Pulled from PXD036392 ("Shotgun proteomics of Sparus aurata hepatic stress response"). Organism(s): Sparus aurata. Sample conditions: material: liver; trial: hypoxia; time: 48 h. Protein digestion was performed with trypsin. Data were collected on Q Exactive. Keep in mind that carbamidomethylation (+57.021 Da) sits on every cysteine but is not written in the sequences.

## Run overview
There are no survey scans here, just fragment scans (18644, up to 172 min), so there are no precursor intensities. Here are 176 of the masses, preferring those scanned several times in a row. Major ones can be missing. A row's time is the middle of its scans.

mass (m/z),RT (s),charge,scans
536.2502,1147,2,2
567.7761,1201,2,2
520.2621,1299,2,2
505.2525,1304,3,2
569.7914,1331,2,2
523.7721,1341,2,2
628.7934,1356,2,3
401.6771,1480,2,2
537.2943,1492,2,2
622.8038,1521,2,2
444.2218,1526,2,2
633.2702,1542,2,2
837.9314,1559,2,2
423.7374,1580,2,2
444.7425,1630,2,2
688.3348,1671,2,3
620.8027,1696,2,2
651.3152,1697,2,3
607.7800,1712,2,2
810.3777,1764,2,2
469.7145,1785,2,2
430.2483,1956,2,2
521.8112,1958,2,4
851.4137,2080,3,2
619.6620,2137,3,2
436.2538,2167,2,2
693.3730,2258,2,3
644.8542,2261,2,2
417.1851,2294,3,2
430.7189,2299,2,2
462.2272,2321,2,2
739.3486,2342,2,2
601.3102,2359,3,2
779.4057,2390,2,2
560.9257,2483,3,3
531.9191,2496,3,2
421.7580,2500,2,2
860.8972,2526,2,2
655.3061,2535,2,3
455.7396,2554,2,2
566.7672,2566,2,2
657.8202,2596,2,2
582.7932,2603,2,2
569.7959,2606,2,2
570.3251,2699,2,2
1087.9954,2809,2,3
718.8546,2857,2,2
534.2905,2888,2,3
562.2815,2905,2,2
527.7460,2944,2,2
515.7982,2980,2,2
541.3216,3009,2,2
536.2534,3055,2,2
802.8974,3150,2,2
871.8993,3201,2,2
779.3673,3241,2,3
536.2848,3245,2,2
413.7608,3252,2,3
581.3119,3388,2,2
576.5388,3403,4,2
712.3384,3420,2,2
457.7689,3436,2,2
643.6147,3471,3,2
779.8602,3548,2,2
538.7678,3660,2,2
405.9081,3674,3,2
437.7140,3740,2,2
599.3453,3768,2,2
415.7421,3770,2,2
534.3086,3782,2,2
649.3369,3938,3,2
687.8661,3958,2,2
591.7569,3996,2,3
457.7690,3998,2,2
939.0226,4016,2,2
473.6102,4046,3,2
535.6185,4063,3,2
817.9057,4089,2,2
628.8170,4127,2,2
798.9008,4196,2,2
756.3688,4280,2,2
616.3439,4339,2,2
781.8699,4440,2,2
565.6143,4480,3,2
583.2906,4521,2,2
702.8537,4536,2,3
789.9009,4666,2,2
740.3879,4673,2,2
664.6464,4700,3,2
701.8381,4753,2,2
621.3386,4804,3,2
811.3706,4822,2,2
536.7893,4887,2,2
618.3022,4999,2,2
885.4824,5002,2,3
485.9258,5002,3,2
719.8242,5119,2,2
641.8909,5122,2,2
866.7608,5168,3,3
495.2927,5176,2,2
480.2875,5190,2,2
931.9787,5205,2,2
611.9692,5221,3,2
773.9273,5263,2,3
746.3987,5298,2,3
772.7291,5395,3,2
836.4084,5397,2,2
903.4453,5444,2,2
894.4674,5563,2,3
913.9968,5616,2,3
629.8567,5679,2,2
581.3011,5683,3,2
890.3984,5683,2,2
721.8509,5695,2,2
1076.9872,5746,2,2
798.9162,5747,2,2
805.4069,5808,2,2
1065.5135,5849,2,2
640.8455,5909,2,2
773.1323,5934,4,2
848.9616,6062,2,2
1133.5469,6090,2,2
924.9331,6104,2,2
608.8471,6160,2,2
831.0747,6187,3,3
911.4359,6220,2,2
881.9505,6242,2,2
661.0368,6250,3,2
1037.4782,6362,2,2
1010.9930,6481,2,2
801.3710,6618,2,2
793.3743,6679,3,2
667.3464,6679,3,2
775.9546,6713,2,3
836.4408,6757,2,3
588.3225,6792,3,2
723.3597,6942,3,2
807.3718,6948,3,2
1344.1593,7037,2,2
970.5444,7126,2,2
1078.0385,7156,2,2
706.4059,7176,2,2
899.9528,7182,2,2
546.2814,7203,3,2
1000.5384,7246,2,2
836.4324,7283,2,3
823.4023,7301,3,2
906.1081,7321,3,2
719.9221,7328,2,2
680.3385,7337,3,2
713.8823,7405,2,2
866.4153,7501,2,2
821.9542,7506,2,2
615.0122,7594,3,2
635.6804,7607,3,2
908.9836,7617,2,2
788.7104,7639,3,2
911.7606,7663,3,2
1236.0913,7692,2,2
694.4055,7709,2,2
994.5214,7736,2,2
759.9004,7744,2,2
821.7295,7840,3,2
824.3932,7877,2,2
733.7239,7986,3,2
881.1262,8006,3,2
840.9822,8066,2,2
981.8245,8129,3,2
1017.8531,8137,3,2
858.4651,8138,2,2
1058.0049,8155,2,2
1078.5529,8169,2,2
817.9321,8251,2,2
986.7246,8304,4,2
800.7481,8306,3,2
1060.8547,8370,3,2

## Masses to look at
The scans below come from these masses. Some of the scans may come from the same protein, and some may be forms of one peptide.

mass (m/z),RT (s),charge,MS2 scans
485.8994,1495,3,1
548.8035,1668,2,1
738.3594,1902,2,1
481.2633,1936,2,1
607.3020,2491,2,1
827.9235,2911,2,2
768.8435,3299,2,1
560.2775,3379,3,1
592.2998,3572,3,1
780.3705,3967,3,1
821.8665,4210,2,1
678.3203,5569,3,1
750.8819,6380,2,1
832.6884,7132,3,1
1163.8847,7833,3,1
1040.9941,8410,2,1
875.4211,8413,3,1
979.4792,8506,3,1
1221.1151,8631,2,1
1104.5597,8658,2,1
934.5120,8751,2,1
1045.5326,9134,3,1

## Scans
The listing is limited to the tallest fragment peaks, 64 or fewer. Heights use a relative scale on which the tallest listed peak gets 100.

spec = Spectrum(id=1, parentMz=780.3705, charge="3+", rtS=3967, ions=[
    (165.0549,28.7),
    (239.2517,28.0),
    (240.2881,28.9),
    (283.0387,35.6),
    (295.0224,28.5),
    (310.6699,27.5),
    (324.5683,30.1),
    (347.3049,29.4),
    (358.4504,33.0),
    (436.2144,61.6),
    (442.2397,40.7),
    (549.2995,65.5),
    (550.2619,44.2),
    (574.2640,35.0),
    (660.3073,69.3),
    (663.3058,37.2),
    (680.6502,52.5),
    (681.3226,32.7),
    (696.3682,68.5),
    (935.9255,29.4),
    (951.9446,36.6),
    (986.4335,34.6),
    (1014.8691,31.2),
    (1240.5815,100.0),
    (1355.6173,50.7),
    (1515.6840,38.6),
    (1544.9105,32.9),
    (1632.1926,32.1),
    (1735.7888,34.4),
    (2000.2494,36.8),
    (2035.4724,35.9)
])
What each peak is: y11 at 1240.5815, y6 at 696.3682, y5 at 549.2995, y4 at 436.2144, y17^3 at 680.6502, y12 at 1355.6173, b9^2 at 550.2619, b13 at 1515.6840, y16^2 at 951.9446
Likeliest peptide: LGEHDIYRN(deam)EGTEQFISSSR [0.85]; or something unlisted [0.15]

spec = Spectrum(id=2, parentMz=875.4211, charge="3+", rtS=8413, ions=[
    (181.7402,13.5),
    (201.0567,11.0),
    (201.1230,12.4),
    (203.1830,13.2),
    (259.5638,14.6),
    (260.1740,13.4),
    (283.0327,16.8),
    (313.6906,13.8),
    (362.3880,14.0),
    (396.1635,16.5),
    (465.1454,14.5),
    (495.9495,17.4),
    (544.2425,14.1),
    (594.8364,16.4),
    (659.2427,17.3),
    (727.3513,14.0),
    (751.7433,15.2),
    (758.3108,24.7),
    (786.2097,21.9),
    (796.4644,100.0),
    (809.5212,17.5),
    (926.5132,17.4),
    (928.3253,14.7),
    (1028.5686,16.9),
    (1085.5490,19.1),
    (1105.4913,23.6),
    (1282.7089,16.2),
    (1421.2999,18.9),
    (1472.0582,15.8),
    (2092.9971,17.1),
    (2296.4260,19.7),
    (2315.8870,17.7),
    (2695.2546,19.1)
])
What each peak is: y8 at 796.4644, b7 at 758.3108, b10 at 1105.4913, y10 at 1085.5490, b6 at 659.2427, b10-H2O^2 at 544.2425
Likeliest peptide: HGGEDYVFSLLTGYCEPPAGVTVR [0.60]; or something unlisted [0.40]

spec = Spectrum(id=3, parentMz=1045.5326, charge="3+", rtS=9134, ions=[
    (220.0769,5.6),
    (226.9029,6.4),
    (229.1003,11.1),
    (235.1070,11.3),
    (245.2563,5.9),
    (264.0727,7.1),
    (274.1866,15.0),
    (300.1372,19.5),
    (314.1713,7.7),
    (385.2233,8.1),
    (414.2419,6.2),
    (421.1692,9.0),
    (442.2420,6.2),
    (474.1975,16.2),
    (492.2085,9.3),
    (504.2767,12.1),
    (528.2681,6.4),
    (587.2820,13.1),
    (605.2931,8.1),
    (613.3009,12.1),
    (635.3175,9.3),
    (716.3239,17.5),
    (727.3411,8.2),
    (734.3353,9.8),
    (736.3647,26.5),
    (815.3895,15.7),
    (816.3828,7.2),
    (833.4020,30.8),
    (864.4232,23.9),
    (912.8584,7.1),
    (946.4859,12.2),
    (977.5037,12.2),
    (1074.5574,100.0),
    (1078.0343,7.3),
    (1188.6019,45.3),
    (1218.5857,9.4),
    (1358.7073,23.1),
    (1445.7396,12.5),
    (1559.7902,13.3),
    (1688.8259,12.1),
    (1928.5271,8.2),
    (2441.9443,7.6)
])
What each peak is: y9 at 1074.5574, y10 at 1188.6019, b8 at 833.4020, y6 at 736.3647, y7 at 864.4232, y12 at 1358.7073, b7-H2O at 716.3239, b5-H2O at 474.1975, b8-H2O at 815.3895, y2 at 274.1866, y14 at 1559.7902, b6-H2O at 587.2820, b14 at 1445.7396, y8 at 977.5037, b9 at 946.4859, y4 at 504.2767, b16 at 1688.8259, b2 at 235.1070, b7 at 734.3353, b5 at 492.2085, y5 at 635.3175, b4 at 421.1692, b6 at 605.2931, int. ALE at 314.1713
Likeliest peptide: SFADALEVIPM(ox)ALAENSGLNPIQTMTEVR at M+1 [0.70]; or SFADALEVIP(ox)MALAENSGLNPIQTMTEVR at M+1 [0.20]
The doubt is over which residue is modified.

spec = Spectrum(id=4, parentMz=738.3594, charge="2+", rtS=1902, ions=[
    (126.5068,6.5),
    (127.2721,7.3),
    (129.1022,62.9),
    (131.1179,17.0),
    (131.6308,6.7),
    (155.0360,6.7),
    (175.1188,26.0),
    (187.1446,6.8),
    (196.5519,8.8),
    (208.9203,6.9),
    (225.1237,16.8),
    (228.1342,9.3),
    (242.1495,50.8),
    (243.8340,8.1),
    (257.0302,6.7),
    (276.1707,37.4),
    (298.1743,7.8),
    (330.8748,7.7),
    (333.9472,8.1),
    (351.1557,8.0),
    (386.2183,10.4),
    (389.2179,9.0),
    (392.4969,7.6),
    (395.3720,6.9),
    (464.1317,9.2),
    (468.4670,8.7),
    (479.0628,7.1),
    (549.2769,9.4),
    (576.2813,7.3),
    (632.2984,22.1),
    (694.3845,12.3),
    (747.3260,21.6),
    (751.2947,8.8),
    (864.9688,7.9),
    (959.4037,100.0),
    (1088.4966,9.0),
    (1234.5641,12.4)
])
What each peak is: y9 at 959.4037, b2 at 242.1495, int. FK at 276.1707, y1 at 175.1188, y6 at 632.2984, y7 at 747.3260, b2-NH3 at 225.1237, y11 at 1234.5641, b3 at 389.2179
Likeliest peptide: IQFKPDDGSTPDR [0.99]

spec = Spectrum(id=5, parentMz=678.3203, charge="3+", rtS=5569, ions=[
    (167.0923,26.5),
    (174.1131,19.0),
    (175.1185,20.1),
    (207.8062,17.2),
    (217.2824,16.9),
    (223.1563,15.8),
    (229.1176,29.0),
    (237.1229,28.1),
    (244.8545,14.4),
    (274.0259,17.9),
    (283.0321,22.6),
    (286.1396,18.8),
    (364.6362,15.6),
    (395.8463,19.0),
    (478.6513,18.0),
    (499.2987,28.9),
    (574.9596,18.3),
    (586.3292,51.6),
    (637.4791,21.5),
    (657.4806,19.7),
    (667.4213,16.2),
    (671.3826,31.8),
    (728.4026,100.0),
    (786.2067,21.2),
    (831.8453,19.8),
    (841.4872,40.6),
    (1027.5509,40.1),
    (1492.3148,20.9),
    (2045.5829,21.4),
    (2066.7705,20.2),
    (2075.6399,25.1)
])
What each peak is: b2 at 229.1176, y1 at 175.1185
Likeliest peptide: VELDNMAGDEMFYSKKR [0.60]; or something unlisted [0.40]
Probable co-eluting peptide: IDVGEIGPQALSR, charge 2, m/z 677.87; its peaks: y6 at 671.3826, y7 at 728.4026, y8 at 841.4872, y10 at 1027.5509

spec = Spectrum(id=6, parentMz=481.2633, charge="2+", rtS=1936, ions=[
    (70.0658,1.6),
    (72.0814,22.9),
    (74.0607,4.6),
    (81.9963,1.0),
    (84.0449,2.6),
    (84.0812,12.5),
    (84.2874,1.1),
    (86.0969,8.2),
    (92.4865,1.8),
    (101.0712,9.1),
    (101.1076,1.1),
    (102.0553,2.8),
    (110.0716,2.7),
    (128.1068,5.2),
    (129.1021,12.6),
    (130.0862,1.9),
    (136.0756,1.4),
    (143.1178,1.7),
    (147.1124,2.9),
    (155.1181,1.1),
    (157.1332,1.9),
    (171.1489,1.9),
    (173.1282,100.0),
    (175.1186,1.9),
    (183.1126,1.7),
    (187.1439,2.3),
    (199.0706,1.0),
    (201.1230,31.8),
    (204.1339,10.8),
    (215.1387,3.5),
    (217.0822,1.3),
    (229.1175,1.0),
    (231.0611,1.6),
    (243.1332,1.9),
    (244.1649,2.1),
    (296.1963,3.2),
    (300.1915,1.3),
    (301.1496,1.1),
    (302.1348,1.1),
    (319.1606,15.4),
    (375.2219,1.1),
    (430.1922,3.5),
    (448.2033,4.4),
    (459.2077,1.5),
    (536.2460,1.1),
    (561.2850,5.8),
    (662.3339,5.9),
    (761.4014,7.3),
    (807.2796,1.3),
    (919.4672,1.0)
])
What each peak is: a2 at 173.1282, b2 at 201.1230, immonium V at 72.0814, y3 at 319.1606, y1-H2O at 129.1021, immonium K-NH3 at 84.0812, y2 at 204.1339, immonium L/I at 86.0969, y7 at 761.4014, y6 at 662.3339, y5 at 561.2850, a1 at 74.0607, y4 at 448.2033, int. TL at 215.1387, y4-H2O at 430.1922, y1 at 147.1124, immonium E at 102.0553, immonium E-H2O at 84.0449, int. TL-CO at 187.1439, y1-NH3 at 130.0862, int. LE at 243.1332, b2-H2O at 183.1126, int. TLEN(deam) at 459.2077, b3 at 300.1915, y3-NH3 at 302.1348, immonium K at 101.1076, y3-H2O at 301.1496
Likeliest peptide: TVVTLEN(deam)GK [0.99]

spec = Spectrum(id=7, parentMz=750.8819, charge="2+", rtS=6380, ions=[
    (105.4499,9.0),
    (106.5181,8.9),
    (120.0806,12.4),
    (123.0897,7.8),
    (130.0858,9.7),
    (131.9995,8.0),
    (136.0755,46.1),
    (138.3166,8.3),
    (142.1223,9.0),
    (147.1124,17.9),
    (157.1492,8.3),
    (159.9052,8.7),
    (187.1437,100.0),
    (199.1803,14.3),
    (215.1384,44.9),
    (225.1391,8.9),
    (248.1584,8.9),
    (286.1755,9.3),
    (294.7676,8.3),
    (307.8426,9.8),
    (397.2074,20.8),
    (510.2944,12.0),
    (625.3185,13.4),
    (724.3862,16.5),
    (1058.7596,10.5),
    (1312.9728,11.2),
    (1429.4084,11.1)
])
What each peak is: a2 at 187.1437, immonium Y at 136.0755, b2 at 215.1384, y3 at 397.2074, y1 at 147.1124, y6 at 724.3862, y5 at 625.3185, immonium F at 120.0806, y4 at 510.2944, y1-NH3 at 130.0858, b3 at 286.1755
Likeliest peptide: TIAADFSAVDIYSK [0.99]

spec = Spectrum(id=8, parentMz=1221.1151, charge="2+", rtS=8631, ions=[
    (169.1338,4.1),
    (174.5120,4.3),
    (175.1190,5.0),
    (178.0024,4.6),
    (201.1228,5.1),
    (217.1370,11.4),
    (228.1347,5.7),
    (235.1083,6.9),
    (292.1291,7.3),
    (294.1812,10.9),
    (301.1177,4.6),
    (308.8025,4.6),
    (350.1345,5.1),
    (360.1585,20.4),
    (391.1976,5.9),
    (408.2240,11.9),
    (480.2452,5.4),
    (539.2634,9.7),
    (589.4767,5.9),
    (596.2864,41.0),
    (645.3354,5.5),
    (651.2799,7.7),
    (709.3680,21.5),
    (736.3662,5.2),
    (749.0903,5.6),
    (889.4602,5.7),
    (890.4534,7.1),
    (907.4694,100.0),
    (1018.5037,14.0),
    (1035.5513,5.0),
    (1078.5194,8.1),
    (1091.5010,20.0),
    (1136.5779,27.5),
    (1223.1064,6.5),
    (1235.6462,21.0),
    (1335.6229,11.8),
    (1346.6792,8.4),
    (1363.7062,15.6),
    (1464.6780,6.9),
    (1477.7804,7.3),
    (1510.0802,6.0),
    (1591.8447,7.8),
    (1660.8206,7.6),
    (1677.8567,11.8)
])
What each peak is: y8 at 907.4694, y5 at 596.2864, y10 at 1136.5779, y6 at 709.3680, y11 at 1235.6462, b3 at 360.1585, y12 at 1363.7062, y9-NH3 at 1018.5037, y3 at 408.2240, y15 at 1677.8567, a2 at 217.1370, y2 at 294.1812, y4 at 539.2634, y12-NH3 at 1346.6792, b10 at 1078.5194, b6 at 651.2799, y15-NH3 at 1660.8206, int. FSG at 292.1291, int. FS at 235.1083, y3-NH3 at 391.1976, y8-H2O at 889.4602, int. NL at 228.1347, int. LS at 201.1228, int. DFS at 350.1345
Likeliest peptide: MLDFSGLSNLQVTQPTIGMNFK [0.99]
Probable co-eluting peptide: VSHQAVLSVDETGTEAAAVTTMEIMPMSMPEIMR, charge 3, m/z 1221.58; its peaks: y1 at 175.1190, y5 at 645.3354, y9 at 1091.5010, y11 at 1335.6229, y12 at 1464.6780

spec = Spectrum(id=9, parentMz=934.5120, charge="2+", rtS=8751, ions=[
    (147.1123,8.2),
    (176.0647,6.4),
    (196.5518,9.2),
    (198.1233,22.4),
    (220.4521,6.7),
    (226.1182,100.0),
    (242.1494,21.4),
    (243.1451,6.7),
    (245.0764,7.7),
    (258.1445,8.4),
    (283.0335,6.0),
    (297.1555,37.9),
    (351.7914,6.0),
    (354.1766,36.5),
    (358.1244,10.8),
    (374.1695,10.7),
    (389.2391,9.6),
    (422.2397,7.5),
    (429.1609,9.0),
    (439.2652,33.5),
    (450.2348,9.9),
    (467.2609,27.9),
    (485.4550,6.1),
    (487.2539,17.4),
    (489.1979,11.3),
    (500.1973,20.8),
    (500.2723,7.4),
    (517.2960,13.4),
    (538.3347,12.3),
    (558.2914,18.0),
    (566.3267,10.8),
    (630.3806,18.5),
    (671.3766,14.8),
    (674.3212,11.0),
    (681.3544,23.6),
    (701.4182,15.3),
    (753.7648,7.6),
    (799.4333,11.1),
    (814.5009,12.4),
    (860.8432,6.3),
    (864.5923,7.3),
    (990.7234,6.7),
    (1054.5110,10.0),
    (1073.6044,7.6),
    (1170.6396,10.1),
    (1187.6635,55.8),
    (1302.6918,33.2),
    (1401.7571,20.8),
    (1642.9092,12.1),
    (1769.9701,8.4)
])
What each peak is: b2 at 226.1182, y10 at 1187.6635, b3 at 297.1555, b4 at 354.1766, a5 at 439.2652, y11 at 1302.6918, b5 at 467.2609, b7 at 681.3544, a2 at 198.1233, int. LQ at 242.1494, y12 at 1401.7571, y5 at 630.3806, int. PFELA at 558.2914, int. PFEL at 487.2539, y6 at 701.4182, int. PFELAL at 671.3766, y4 at 517.2960, y7 at 814.5009, a6 at 538.3347, y15 at 1642.9092, int. DPFE at 489.1979, b6 at 566.3267, int. PFE at 374.1695, y10-NH3 at 1170.6396, b10 at 1054.5110, b5-NH3 at 450.2348, y3 at 389.2391, y2-H2O at 258.1445, y1 at 147.1123, y4-NH3 at 500.2723
Likeliest peptide: PQAGIVDPFELALQLEK [0.99]

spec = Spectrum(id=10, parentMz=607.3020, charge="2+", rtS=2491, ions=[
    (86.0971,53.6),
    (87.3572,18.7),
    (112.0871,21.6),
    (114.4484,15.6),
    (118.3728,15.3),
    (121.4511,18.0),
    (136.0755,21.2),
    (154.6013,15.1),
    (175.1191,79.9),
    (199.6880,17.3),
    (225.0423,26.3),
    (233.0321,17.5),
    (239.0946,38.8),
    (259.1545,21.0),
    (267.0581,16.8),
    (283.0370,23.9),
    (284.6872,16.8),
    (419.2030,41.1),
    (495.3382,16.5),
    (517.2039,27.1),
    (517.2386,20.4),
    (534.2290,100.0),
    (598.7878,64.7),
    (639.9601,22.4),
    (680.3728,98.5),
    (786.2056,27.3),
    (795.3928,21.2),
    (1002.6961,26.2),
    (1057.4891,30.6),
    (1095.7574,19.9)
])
What each peak is: b4 at 534.2290, y5 at 680.3728, y1 at 175.1191, precursor-NH3^2 at 598.7878, immonium L/I at 86.0971, b3 at 419.2030, y8 at 1057.4891, b4-NH3 at 517.2039, immonium R-NH3 at 112.0871, immonium Y at 136.0755, y6 at 795.3928
Likeliest peptide: RFDDQYTLR [0.98]

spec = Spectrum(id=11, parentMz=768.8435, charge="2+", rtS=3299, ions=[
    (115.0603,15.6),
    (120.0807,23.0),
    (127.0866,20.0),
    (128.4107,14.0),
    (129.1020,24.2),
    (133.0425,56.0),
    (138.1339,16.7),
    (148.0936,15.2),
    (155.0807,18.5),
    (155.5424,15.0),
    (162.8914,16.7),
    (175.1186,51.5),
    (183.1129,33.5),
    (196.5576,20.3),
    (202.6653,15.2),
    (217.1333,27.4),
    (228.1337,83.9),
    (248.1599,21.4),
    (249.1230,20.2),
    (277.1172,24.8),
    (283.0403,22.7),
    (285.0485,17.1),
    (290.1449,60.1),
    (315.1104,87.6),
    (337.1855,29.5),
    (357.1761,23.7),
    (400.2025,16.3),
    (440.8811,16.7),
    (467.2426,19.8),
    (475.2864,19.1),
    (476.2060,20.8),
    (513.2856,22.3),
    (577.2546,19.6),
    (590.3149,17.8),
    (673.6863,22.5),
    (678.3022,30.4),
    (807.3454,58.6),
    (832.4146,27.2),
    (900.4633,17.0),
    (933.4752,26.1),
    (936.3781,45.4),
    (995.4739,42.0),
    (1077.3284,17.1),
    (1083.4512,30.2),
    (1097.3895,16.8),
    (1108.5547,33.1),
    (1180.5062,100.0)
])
What each peak is: y10 at 1180.5062, b2 at 228.1337, y2 at 290.1449, y7 at 807.3454, y1 at 175.1186, y8 at 936.3781, y6 at 678.3022, y9 at 1083.4512, b3 at 357.1761, immonium F at 120.0807, y4 at 476.2060, y5 at 577.2546
Likeliest peptide: LNEPFEETTADDR [0.99]
Probable co-eluting peptide: GPCIIYNQDAGVTK, charge 2, m/z 768.38; its peaks: b2 at 155.0807, y2 at 248.1599, b3 at 315.1104, y5 at 475.2864, y6 at 590.3149, y8 at 832.4146, y9 at 995.4739, y10 at 1108.5547

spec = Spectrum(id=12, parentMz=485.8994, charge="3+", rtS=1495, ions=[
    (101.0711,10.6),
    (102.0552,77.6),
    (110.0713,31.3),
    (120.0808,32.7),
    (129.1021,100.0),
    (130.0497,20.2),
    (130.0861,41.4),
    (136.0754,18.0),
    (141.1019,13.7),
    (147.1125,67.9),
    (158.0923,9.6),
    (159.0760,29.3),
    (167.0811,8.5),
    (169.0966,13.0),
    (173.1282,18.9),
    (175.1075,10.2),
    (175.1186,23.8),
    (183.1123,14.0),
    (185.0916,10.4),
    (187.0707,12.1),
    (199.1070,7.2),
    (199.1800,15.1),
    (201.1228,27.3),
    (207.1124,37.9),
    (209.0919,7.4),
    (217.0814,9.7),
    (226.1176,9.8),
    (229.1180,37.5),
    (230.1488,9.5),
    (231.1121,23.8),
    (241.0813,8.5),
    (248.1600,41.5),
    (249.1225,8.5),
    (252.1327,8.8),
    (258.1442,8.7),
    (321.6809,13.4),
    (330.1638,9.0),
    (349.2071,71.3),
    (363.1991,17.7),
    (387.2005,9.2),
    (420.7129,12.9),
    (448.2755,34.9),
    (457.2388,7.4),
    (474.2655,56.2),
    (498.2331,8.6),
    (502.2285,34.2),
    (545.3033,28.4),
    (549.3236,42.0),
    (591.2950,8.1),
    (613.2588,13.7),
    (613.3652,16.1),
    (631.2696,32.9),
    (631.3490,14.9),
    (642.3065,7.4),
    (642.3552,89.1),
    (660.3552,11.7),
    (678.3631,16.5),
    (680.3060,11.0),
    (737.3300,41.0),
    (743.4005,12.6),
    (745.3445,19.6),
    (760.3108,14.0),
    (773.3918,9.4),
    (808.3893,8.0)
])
What each peak is: y1-H2O at 129.1021, a1 at 102.0552, y3 at 349.2071, y1 at 147.1125, y5 at 549.3236, y2 at 248.1600, y1-NH3 at 130.0861, y4 at 448.2755, b4-H2O at 502.2285, b5-H2O at 631.2696, immonium F at 120.0808, y6 at 678.3631, b6-H2O at 760.3108, y6-H2O at 660.3552, y3^2 at 175.1075, y2-H2O at 230.1488, b3-H2O at 387.2005, int. ETV at 330.1638, a2 at 249.1225
Likeliest peptide: EFKDEEETVTTK [0.99]

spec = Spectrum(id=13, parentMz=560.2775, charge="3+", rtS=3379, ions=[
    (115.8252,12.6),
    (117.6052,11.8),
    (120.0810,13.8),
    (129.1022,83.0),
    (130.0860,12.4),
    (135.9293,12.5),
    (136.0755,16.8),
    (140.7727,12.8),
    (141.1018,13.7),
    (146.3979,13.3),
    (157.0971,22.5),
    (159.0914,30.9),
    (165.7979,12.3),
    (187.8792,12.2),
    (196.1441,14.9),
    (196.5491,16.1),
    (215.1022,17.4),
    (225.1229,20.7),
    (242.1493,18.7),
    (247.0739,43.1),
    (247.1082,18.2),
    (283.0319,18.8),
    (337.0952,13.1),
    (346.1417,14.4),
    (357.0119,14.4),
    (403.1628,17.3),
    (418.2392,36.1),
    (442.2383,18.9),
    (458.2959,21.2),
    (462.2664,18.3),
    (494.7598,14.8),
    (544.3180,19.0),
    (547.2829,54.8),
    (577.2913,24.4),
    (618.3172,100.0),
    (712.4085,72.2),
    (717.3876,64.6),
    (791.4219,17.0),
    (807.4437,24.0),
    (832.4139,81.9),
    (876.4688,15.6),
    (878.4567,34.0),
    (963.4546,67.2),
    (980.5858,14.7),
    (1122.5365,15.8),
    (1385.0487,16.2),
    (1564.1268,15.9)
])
What each peak is: nothing assigned
Likeliest peptide: unknown

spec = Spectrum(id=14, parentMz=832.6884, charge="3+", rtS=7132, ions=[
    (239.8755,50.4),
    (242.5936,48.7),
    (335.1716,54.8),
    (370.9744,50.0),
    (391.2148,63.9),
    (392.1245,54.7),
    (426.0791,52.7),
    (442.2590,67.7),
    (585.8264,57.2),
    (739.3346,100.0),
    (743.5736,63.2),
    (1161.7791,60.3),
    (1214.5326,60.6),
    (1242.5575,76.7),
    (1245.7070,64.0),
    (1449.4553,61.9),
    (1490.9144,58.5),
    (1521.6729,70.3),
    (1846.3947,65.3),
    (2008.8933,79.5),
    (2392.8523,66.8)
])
What each peak is: y7 at 739.3346, y12 at 1242.5575
Likeliest peptide: (ac)-SDLPDDGSFMFTSESVGEGHPDK [0.60]; or something unlisted [0.40]

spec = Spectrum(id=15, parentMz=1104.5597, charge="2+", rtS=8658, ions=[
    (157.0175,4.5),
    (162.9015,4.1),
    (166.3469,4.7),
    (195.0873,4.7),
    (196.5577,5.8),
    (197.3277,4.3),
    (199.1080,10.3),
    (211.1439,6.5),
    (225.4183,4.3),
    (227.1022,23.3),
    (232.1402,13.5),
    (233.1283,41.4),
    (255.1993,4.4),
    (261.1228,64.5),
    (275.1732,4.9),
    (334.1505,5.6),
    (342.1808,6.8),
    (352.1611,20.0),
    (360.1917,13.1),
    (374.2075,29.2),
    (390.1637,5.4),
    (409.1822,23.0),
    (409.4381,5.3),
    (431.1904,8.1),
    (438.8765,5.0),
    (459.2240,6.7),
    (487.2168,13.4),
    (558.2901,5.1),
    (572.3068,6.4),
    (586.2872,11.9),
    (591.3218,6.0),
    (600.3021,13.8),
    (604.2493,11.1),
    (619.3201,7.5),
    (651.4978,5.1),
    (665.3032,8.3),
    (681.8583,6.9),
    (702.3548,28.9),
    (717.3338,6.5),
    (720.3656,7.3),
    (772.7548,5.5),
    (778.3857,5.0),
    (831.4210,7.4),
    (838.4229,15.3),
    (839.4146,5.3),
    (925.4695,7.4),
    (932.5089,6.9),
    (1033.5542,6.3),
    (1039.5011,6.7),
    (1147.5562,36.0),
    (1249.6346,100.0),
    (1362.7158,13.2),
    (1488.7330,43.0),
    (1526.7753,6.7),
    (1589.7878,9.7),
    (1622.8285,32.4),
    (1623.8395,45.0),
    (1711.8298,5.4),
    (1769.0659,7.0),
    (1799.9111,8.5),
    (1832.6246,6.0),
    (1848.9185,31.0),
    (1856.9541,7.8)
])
What each peak is: y11 at 1249.6346, b2 at 261.1228, y14+i at 1623.8395, a2 at 233.1283, y14 at 1622.8285, y16 at 1848.9185, int. PYL at 374.2075, int. PE at 227.1022, int. PEPYL at 600.3021, int. PEPY at 487.2168, y12 at 1362.7158, b3 at 360.1917, b5 at 586.2872, int. PE-CO at 199.1080, y6 at 665.3032, y12^2 at 681.8583, b3-H2O at 342.1808, y9 at 1039.5011, int. LP at 211.1439, int. EPY at 390.1637, a5 at 558.2901, y7 at 778.3857
Likeliest peptide: YPVPEPYLPLNFINSTGMR [0.70]; or YPVPEPYLPINFINSTGMR [0.25]
Leucine and isoleucine cannot be told apart here.

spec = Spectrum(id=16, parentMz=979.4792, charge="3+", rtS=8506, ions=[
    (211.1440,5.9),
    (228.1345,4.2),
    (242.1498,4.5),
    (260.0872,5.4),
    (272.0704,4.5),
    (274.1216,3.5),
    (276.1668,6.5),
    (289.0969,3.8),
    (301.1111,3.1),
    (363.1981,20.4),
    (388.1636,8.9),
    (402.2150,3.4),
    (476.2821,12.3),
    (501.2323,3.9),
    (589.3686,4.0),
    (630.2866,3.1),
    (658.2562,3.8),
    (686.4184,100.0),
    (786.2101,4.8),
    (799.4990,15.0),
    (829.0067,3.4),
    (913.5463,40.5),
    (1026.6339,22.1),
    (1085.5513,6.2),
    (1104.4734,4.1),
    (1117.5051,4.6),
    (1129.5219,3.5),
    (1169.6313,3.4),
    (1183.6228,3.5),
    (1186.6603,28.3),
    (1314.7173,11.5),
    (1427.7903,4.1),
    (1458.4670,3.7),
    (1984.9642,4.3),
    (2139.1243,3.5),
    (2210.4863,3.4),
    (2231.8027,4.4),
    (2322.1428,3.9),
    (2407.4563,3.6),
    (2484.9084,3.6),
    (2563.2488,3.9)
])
What each peak is: y6 at 686.4184, y8 at 913.5463, y10 at 1186.6603, y9 at 1026.6339, y3 at 363.1981, y7 at 799.4990, y4 at 476.2821, y11 at 1314.7173, int. CLN at 388.1636, y2 at 276.1668, int. IP at 211.1440, int. SGD at 260.0872, int. QL at 242.1498, int. LN at 228.1345, b11-H2O at 1104.4734, y12 at 1427.7903, y5 at 589.3686, int. QC at 289.0969, int. CL at 274.1216, y10-NH3 at 1169.6313, int. GDQ at 301.1111
Likeliest peptide: VSGWGNTM(ox)SSVSGDQLQCLNIPILSTR [0.90]

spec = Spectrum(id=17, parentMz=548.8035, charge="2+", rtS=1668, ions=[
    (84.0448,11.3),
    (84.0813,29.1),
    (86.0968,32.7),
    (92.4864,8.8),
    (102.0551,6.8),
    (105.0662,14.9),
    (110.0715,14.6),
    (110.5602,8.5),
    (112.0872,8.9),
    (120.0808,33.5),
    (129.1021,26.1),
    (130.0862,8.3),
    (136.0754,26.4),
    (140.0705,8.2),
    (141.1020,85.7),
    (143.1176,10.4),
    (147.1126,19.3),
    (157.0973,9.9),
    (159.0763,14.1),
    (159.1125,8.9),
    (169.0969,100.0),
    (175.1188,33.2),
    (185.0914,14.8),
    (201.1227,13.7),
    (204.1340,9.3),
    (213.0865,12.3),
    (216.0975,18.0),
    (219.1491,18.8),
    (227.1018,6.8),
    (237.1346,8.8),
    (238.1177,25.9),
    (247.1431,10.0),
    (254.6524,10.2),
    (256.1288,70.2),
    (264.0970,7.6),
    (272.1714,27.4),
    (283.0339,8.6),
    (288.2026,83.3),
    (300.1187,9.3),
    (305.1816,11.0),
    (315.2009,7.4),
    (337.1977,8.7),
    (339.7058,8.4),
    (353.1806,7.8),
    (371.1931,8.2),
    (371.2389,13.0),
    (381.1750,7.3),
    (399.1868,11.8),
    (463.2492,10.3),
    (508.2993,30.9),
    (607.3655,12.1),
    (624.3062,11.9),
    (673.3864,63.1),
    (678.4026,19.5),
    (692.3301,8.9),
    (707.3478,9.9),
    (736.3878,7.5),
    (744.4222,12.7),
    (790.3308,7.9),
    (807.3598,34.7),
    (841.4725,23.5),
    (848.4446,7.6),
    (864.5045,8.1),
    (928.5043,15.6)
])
What each peak is: b2 at 169.0969, a2 at 141.1020, b3 at 256.1288, y7 at 673.3864, immonium L/I at 86.0968, immonium K-NH3 at 84.0813, y1-H2O at 129.1021, b3-H2O at 238.1177, y9 at 841.4725, y1 at 147.1126, y10 at 928.5043, int. SP at 185.0914, int. AS at 159.0763, int. LS at 201.1227, y8 at 744.4222, y3 at 305.1816, y5 at 463.2492, int. SP-CO at 157.0973, y2 at 204.1340, y7^2 at 337.1977, y1-NH3 at 130.0862, b4 at 353.1806
Likeliest peptide: PASPAPLSATGK [0.99]

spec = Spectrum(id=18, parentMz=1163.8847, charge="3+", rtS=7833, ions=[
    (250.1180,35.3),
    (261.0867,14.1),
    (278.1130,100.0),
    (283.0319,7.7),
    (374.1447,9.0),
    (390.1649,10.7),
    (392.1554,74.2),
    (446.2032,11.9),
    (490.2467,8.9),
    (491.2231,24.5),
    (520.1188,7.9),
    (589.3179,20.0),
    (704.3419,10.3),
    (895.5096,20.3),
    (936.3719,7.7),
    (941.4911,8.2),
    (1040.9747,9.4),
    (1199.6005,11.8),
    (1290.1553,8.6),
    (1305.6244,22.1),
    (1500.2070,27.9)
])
What each peak is: b2 at 278.1130, b3 at 392.1554, a2 at 250.1180, y27^2 at 1500.2070, b4 at 491.2231, y24^2 at 1305.6244, y5 at 589.3179, b2-NH3 at 261.0867, y22^2 at 1199.6005, int. PYE at 390.1649, y6 at 704.3419, b3-H2O at 374.1447, y4 at 490.2467
Likeliest peptide: NYNVPYEPDAMVRPEVSPGEEADLIDVDLDK [0.90]

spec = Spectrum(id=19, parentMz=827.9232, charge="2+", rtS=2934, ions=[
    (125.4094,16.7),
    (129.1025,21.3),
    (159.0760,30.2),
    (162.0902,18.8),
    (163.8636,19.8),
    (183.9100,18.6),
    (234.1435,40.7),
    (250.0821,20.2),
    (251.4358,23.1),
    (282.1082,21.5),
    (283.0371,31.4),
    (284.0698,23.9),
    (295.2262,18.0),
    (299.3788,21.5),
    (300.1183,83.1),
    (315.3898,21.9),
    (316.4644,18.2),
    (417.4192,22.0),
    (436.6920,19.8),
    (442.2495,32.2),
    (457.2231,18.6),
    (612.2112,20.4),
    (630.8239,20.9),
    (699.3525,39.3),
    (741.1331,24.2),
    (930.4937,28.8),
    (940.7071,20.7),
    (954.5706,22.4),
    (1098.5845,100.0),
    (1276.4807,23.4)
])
What each peak is: y11 at 1098.5845, int. PSD at 300.1183, y2 at 234.1435, y14^2 at 699.3525, b2 at 159.0760, y9 at 930.4937, int. PSD-H2O at 282.1082, y1-H2O at 129.1025
Likeliest peptide: TGVPSDPANNNGALISK [0.90]

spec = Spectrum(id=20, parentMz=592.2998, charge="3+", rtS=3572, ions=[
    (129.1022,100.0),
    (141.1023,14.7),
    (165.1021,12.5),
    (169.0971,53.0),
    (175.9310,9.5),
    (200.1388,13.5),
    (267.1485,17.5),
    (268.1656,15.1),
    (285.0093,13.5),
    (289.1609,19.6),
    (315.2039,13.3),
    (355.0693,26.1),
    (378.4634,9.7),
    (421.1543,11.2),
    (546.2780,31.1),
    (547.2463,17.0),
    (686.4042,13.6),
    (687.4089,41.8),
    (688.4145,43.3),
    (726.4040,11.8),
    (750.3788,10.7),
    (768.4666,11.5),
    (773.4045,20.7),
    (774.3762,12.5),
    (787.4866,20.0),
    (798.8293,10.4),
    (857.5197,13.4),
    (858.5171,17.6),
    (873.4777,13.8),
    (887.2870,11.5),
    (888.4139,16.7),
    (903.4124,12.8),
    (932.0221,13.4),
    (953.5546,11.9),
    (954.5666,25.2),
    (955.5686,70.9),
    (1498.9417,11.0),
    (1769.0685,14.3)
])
What each peak is: b4 at 546.2780, b6 at 773.4045, y2 at 289.1609, y4 at 547.2463, y7 at 903.4124, y6 at 774.3762
Likeliest peptide: RFQNINVENIEENR [0.90]

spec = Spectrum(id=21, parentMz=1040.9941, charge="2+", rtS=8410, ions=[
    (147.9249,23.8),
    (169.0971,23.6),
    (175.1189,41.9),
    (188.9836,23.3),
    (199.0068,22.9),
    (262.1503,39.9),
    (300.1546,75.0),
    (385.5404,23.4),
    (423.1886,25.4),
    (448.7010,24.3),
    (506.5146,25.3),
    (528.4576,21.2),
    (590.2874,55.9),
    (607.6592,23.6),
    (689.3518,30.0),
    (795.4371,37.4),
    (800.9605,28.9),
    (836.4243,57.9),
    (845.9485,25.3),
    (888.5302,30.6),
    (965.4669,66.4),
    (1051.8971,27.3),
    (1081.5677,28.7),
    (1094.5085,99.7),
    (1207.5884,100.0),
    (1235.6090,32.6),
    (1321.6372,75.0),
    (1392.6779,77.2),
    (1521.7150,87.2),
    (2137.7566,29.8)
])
What each peak is: y10 at 1207.5884, y9 at 1094.5085, y13 at 1521.7150, y12 at 1392.6779, y11 at 1321.6372, b3 at 300.1546, y8 at 965.4669, y7 at 836.4243, y5 at 590.2874, y1 at 175.1189, y2 at 262.1503, y6 at 689.3518
Likeliest peptide: LADLM(ox)EANLEEFVQAESR [0.99]

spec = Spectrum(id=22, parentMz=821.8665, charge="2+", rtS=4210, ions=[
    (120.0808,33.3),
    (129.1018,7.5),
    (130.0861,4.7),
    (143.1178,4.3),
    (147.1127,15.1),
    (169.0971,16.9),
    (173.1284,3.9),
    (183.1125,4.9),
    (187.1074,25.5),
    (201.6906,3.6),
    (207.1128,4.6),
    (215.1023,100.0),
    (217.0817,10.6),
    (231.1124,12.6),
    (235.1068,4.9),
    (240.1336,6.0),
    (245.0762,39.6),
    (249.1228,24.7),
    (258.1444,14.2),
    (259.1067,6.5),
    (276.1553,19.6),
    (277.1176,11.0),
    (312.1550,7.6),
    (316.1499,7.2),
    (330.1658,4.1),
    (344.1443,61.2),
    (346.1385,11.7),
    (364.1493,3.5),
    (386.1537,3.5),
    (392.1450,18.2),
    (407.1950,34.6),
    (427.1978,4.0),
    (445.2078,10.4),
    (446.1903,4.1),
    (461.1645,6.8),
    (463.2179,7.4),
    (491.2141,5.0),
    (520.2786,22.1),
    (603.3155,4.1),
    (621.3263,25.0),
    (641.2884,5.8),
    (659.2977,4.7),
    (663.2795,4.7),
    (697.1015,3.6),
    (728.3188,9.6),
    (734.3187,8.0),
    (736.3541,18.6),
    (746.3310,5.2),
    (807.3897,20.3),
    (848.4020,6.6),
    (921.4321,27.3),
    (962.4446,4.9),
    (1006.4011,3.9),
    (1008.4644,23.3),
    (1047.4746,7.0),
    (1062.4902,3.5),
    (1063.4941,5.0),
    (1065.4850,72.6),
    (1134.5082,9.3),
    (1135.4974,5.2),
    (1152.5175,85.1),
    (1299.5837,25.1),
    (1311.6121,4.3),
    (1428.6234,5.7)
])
What each peak is: b2 at 215.1023, y11 at 1152.5175, y10 at 1065.4850, b3 at 344.1443, int. DE at 245.0762, y3 at 407.1950, immonium F at 120.0808, y8 at 921.4321, a2 at 187.1074, y12 at 1299.5837, y5 at 621.3263, int. EF-CO at 249.1228, y9 at 1008.4644, y4 at 520.2786, y7 at 807.3897, y2 at 276.1553, y6 at 736.3541, int. DEF at 392.1450, y1 at 147.1127, y2-H2O at 258.1444, int. EFS-H2O at 346.1385, int. EF at 277.1176, int. DT at 217.0817, y11-H2O at 1134.5082, int. DTL-H2O at 312.1550, y1-H2O at 129.1018, a4 at 463.2179, a3 at 316.1499, y10-H2O at 1047.4746, int. EF-H2O at 259.1067, y12-H2O^2 at 641.2884, y13 at 1428.6234, y11-NH3 at 1135.4974, b4 at 491.2141, int. FS at 235.1068, y1-NH3 at 130.0861, int. FS-CO at 207.1128, y5-H2O at 603.3155, int. DTL at 330.1658, int. EFS at 364.1493
Likeliest peptide: VDEFSGSNADTLMEK [0.99]

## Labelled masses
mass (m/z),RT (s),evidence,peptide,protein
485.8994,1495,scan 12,EFKDEEETVTTK,clint1a
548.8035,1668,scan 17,PASPAPLSATGK,Zgc:158868 (A0A671Y4L5)
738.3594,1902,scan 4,IQFKPDDGSTPDR,FUBP1
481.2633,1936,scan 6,TVVTLEN(deam)GK,fabp4a
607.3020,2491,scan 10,RFDDQYTLR,SPCS2
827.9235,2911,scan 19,TGVPSDPANNNGALISK,ALDH8A1
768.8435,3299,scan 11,LNEPFEETTADDR,fabp4a
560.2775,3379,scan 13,no label,-
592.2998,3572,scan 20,RFQNINVENIEENR,aldob
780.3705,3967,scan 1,LGEHDIYRN(deam)EGTEQFISSSR,trypsin (A0A671WLF8)
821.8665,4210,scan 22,VDEFSGSNADTLMEK,txnb
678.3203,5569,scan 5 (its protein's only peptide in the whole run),VELDNMAGDEMFYSKKR (uncertain),"SEMA6B, if the peptide is right (rests on one peptide)"
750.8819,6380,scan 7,TIAADFSAVDIYSK,hsd17b12b
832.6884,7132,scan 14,(ac)-SDLPDDGSFMFTSESVGEGHPDK (uncertain),"MAT1A, if the peptide is right"
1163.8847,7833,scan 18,NYNVPYEPDAMVRPEVSPGEEADLIDVDLDK,IST1
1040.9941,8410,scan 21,LADLM(ox)EANLEEFVQAESR,ALDH8A1
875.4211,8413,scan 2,HGGEDYVFSLLTGYCEPPAGVTVR (uncertain),"Cyc1, if the peptide is right"
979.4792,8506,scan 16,VSGWGNTM(ox)SSVSGDQLQCLNIPILSTR,a variant or close relative of trypsin (A0A671WLF8)
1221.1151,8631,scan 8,MLDFSGLSNLQVTQPTIGMNFK,Small ribosomal subunit protein eS17 (A0A671U8A4)
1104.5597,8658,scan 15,YPVPEPYLPLNFINSTGMR (I or L uncertain),"Trans-1,2-dihydrobenzene-1,2-diol dehydrogenase (A0A671VNL1)"
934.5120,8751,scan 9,PQAGIVDPFELALQLEK,AS3MT
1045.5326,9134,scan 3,SFADALEVIPM(ox)ALAENSGLNPIQTMTEVR at M+1 (site uncertain),CCT5

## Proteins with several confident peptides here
- Scans 1 and 16: 2 peptides of trypsin (LOC115566653, A0A671WLF8) or of its close relatives.
- Scans 6 and 11: 2 peptides of Cellular retinoic acid-binding protein 1 (fabp4a, A0A671U0W9). These scans cover residues 68-80 and 84-92 of its 134 residues.
- Scans 19 and 21: 2 peptides of 2-aminomuconic semialdehyde dehydrogenase (ALDH8A1, A0A671W9X5). These scans cover residues 77-94 and 317-333 of its 488 residues.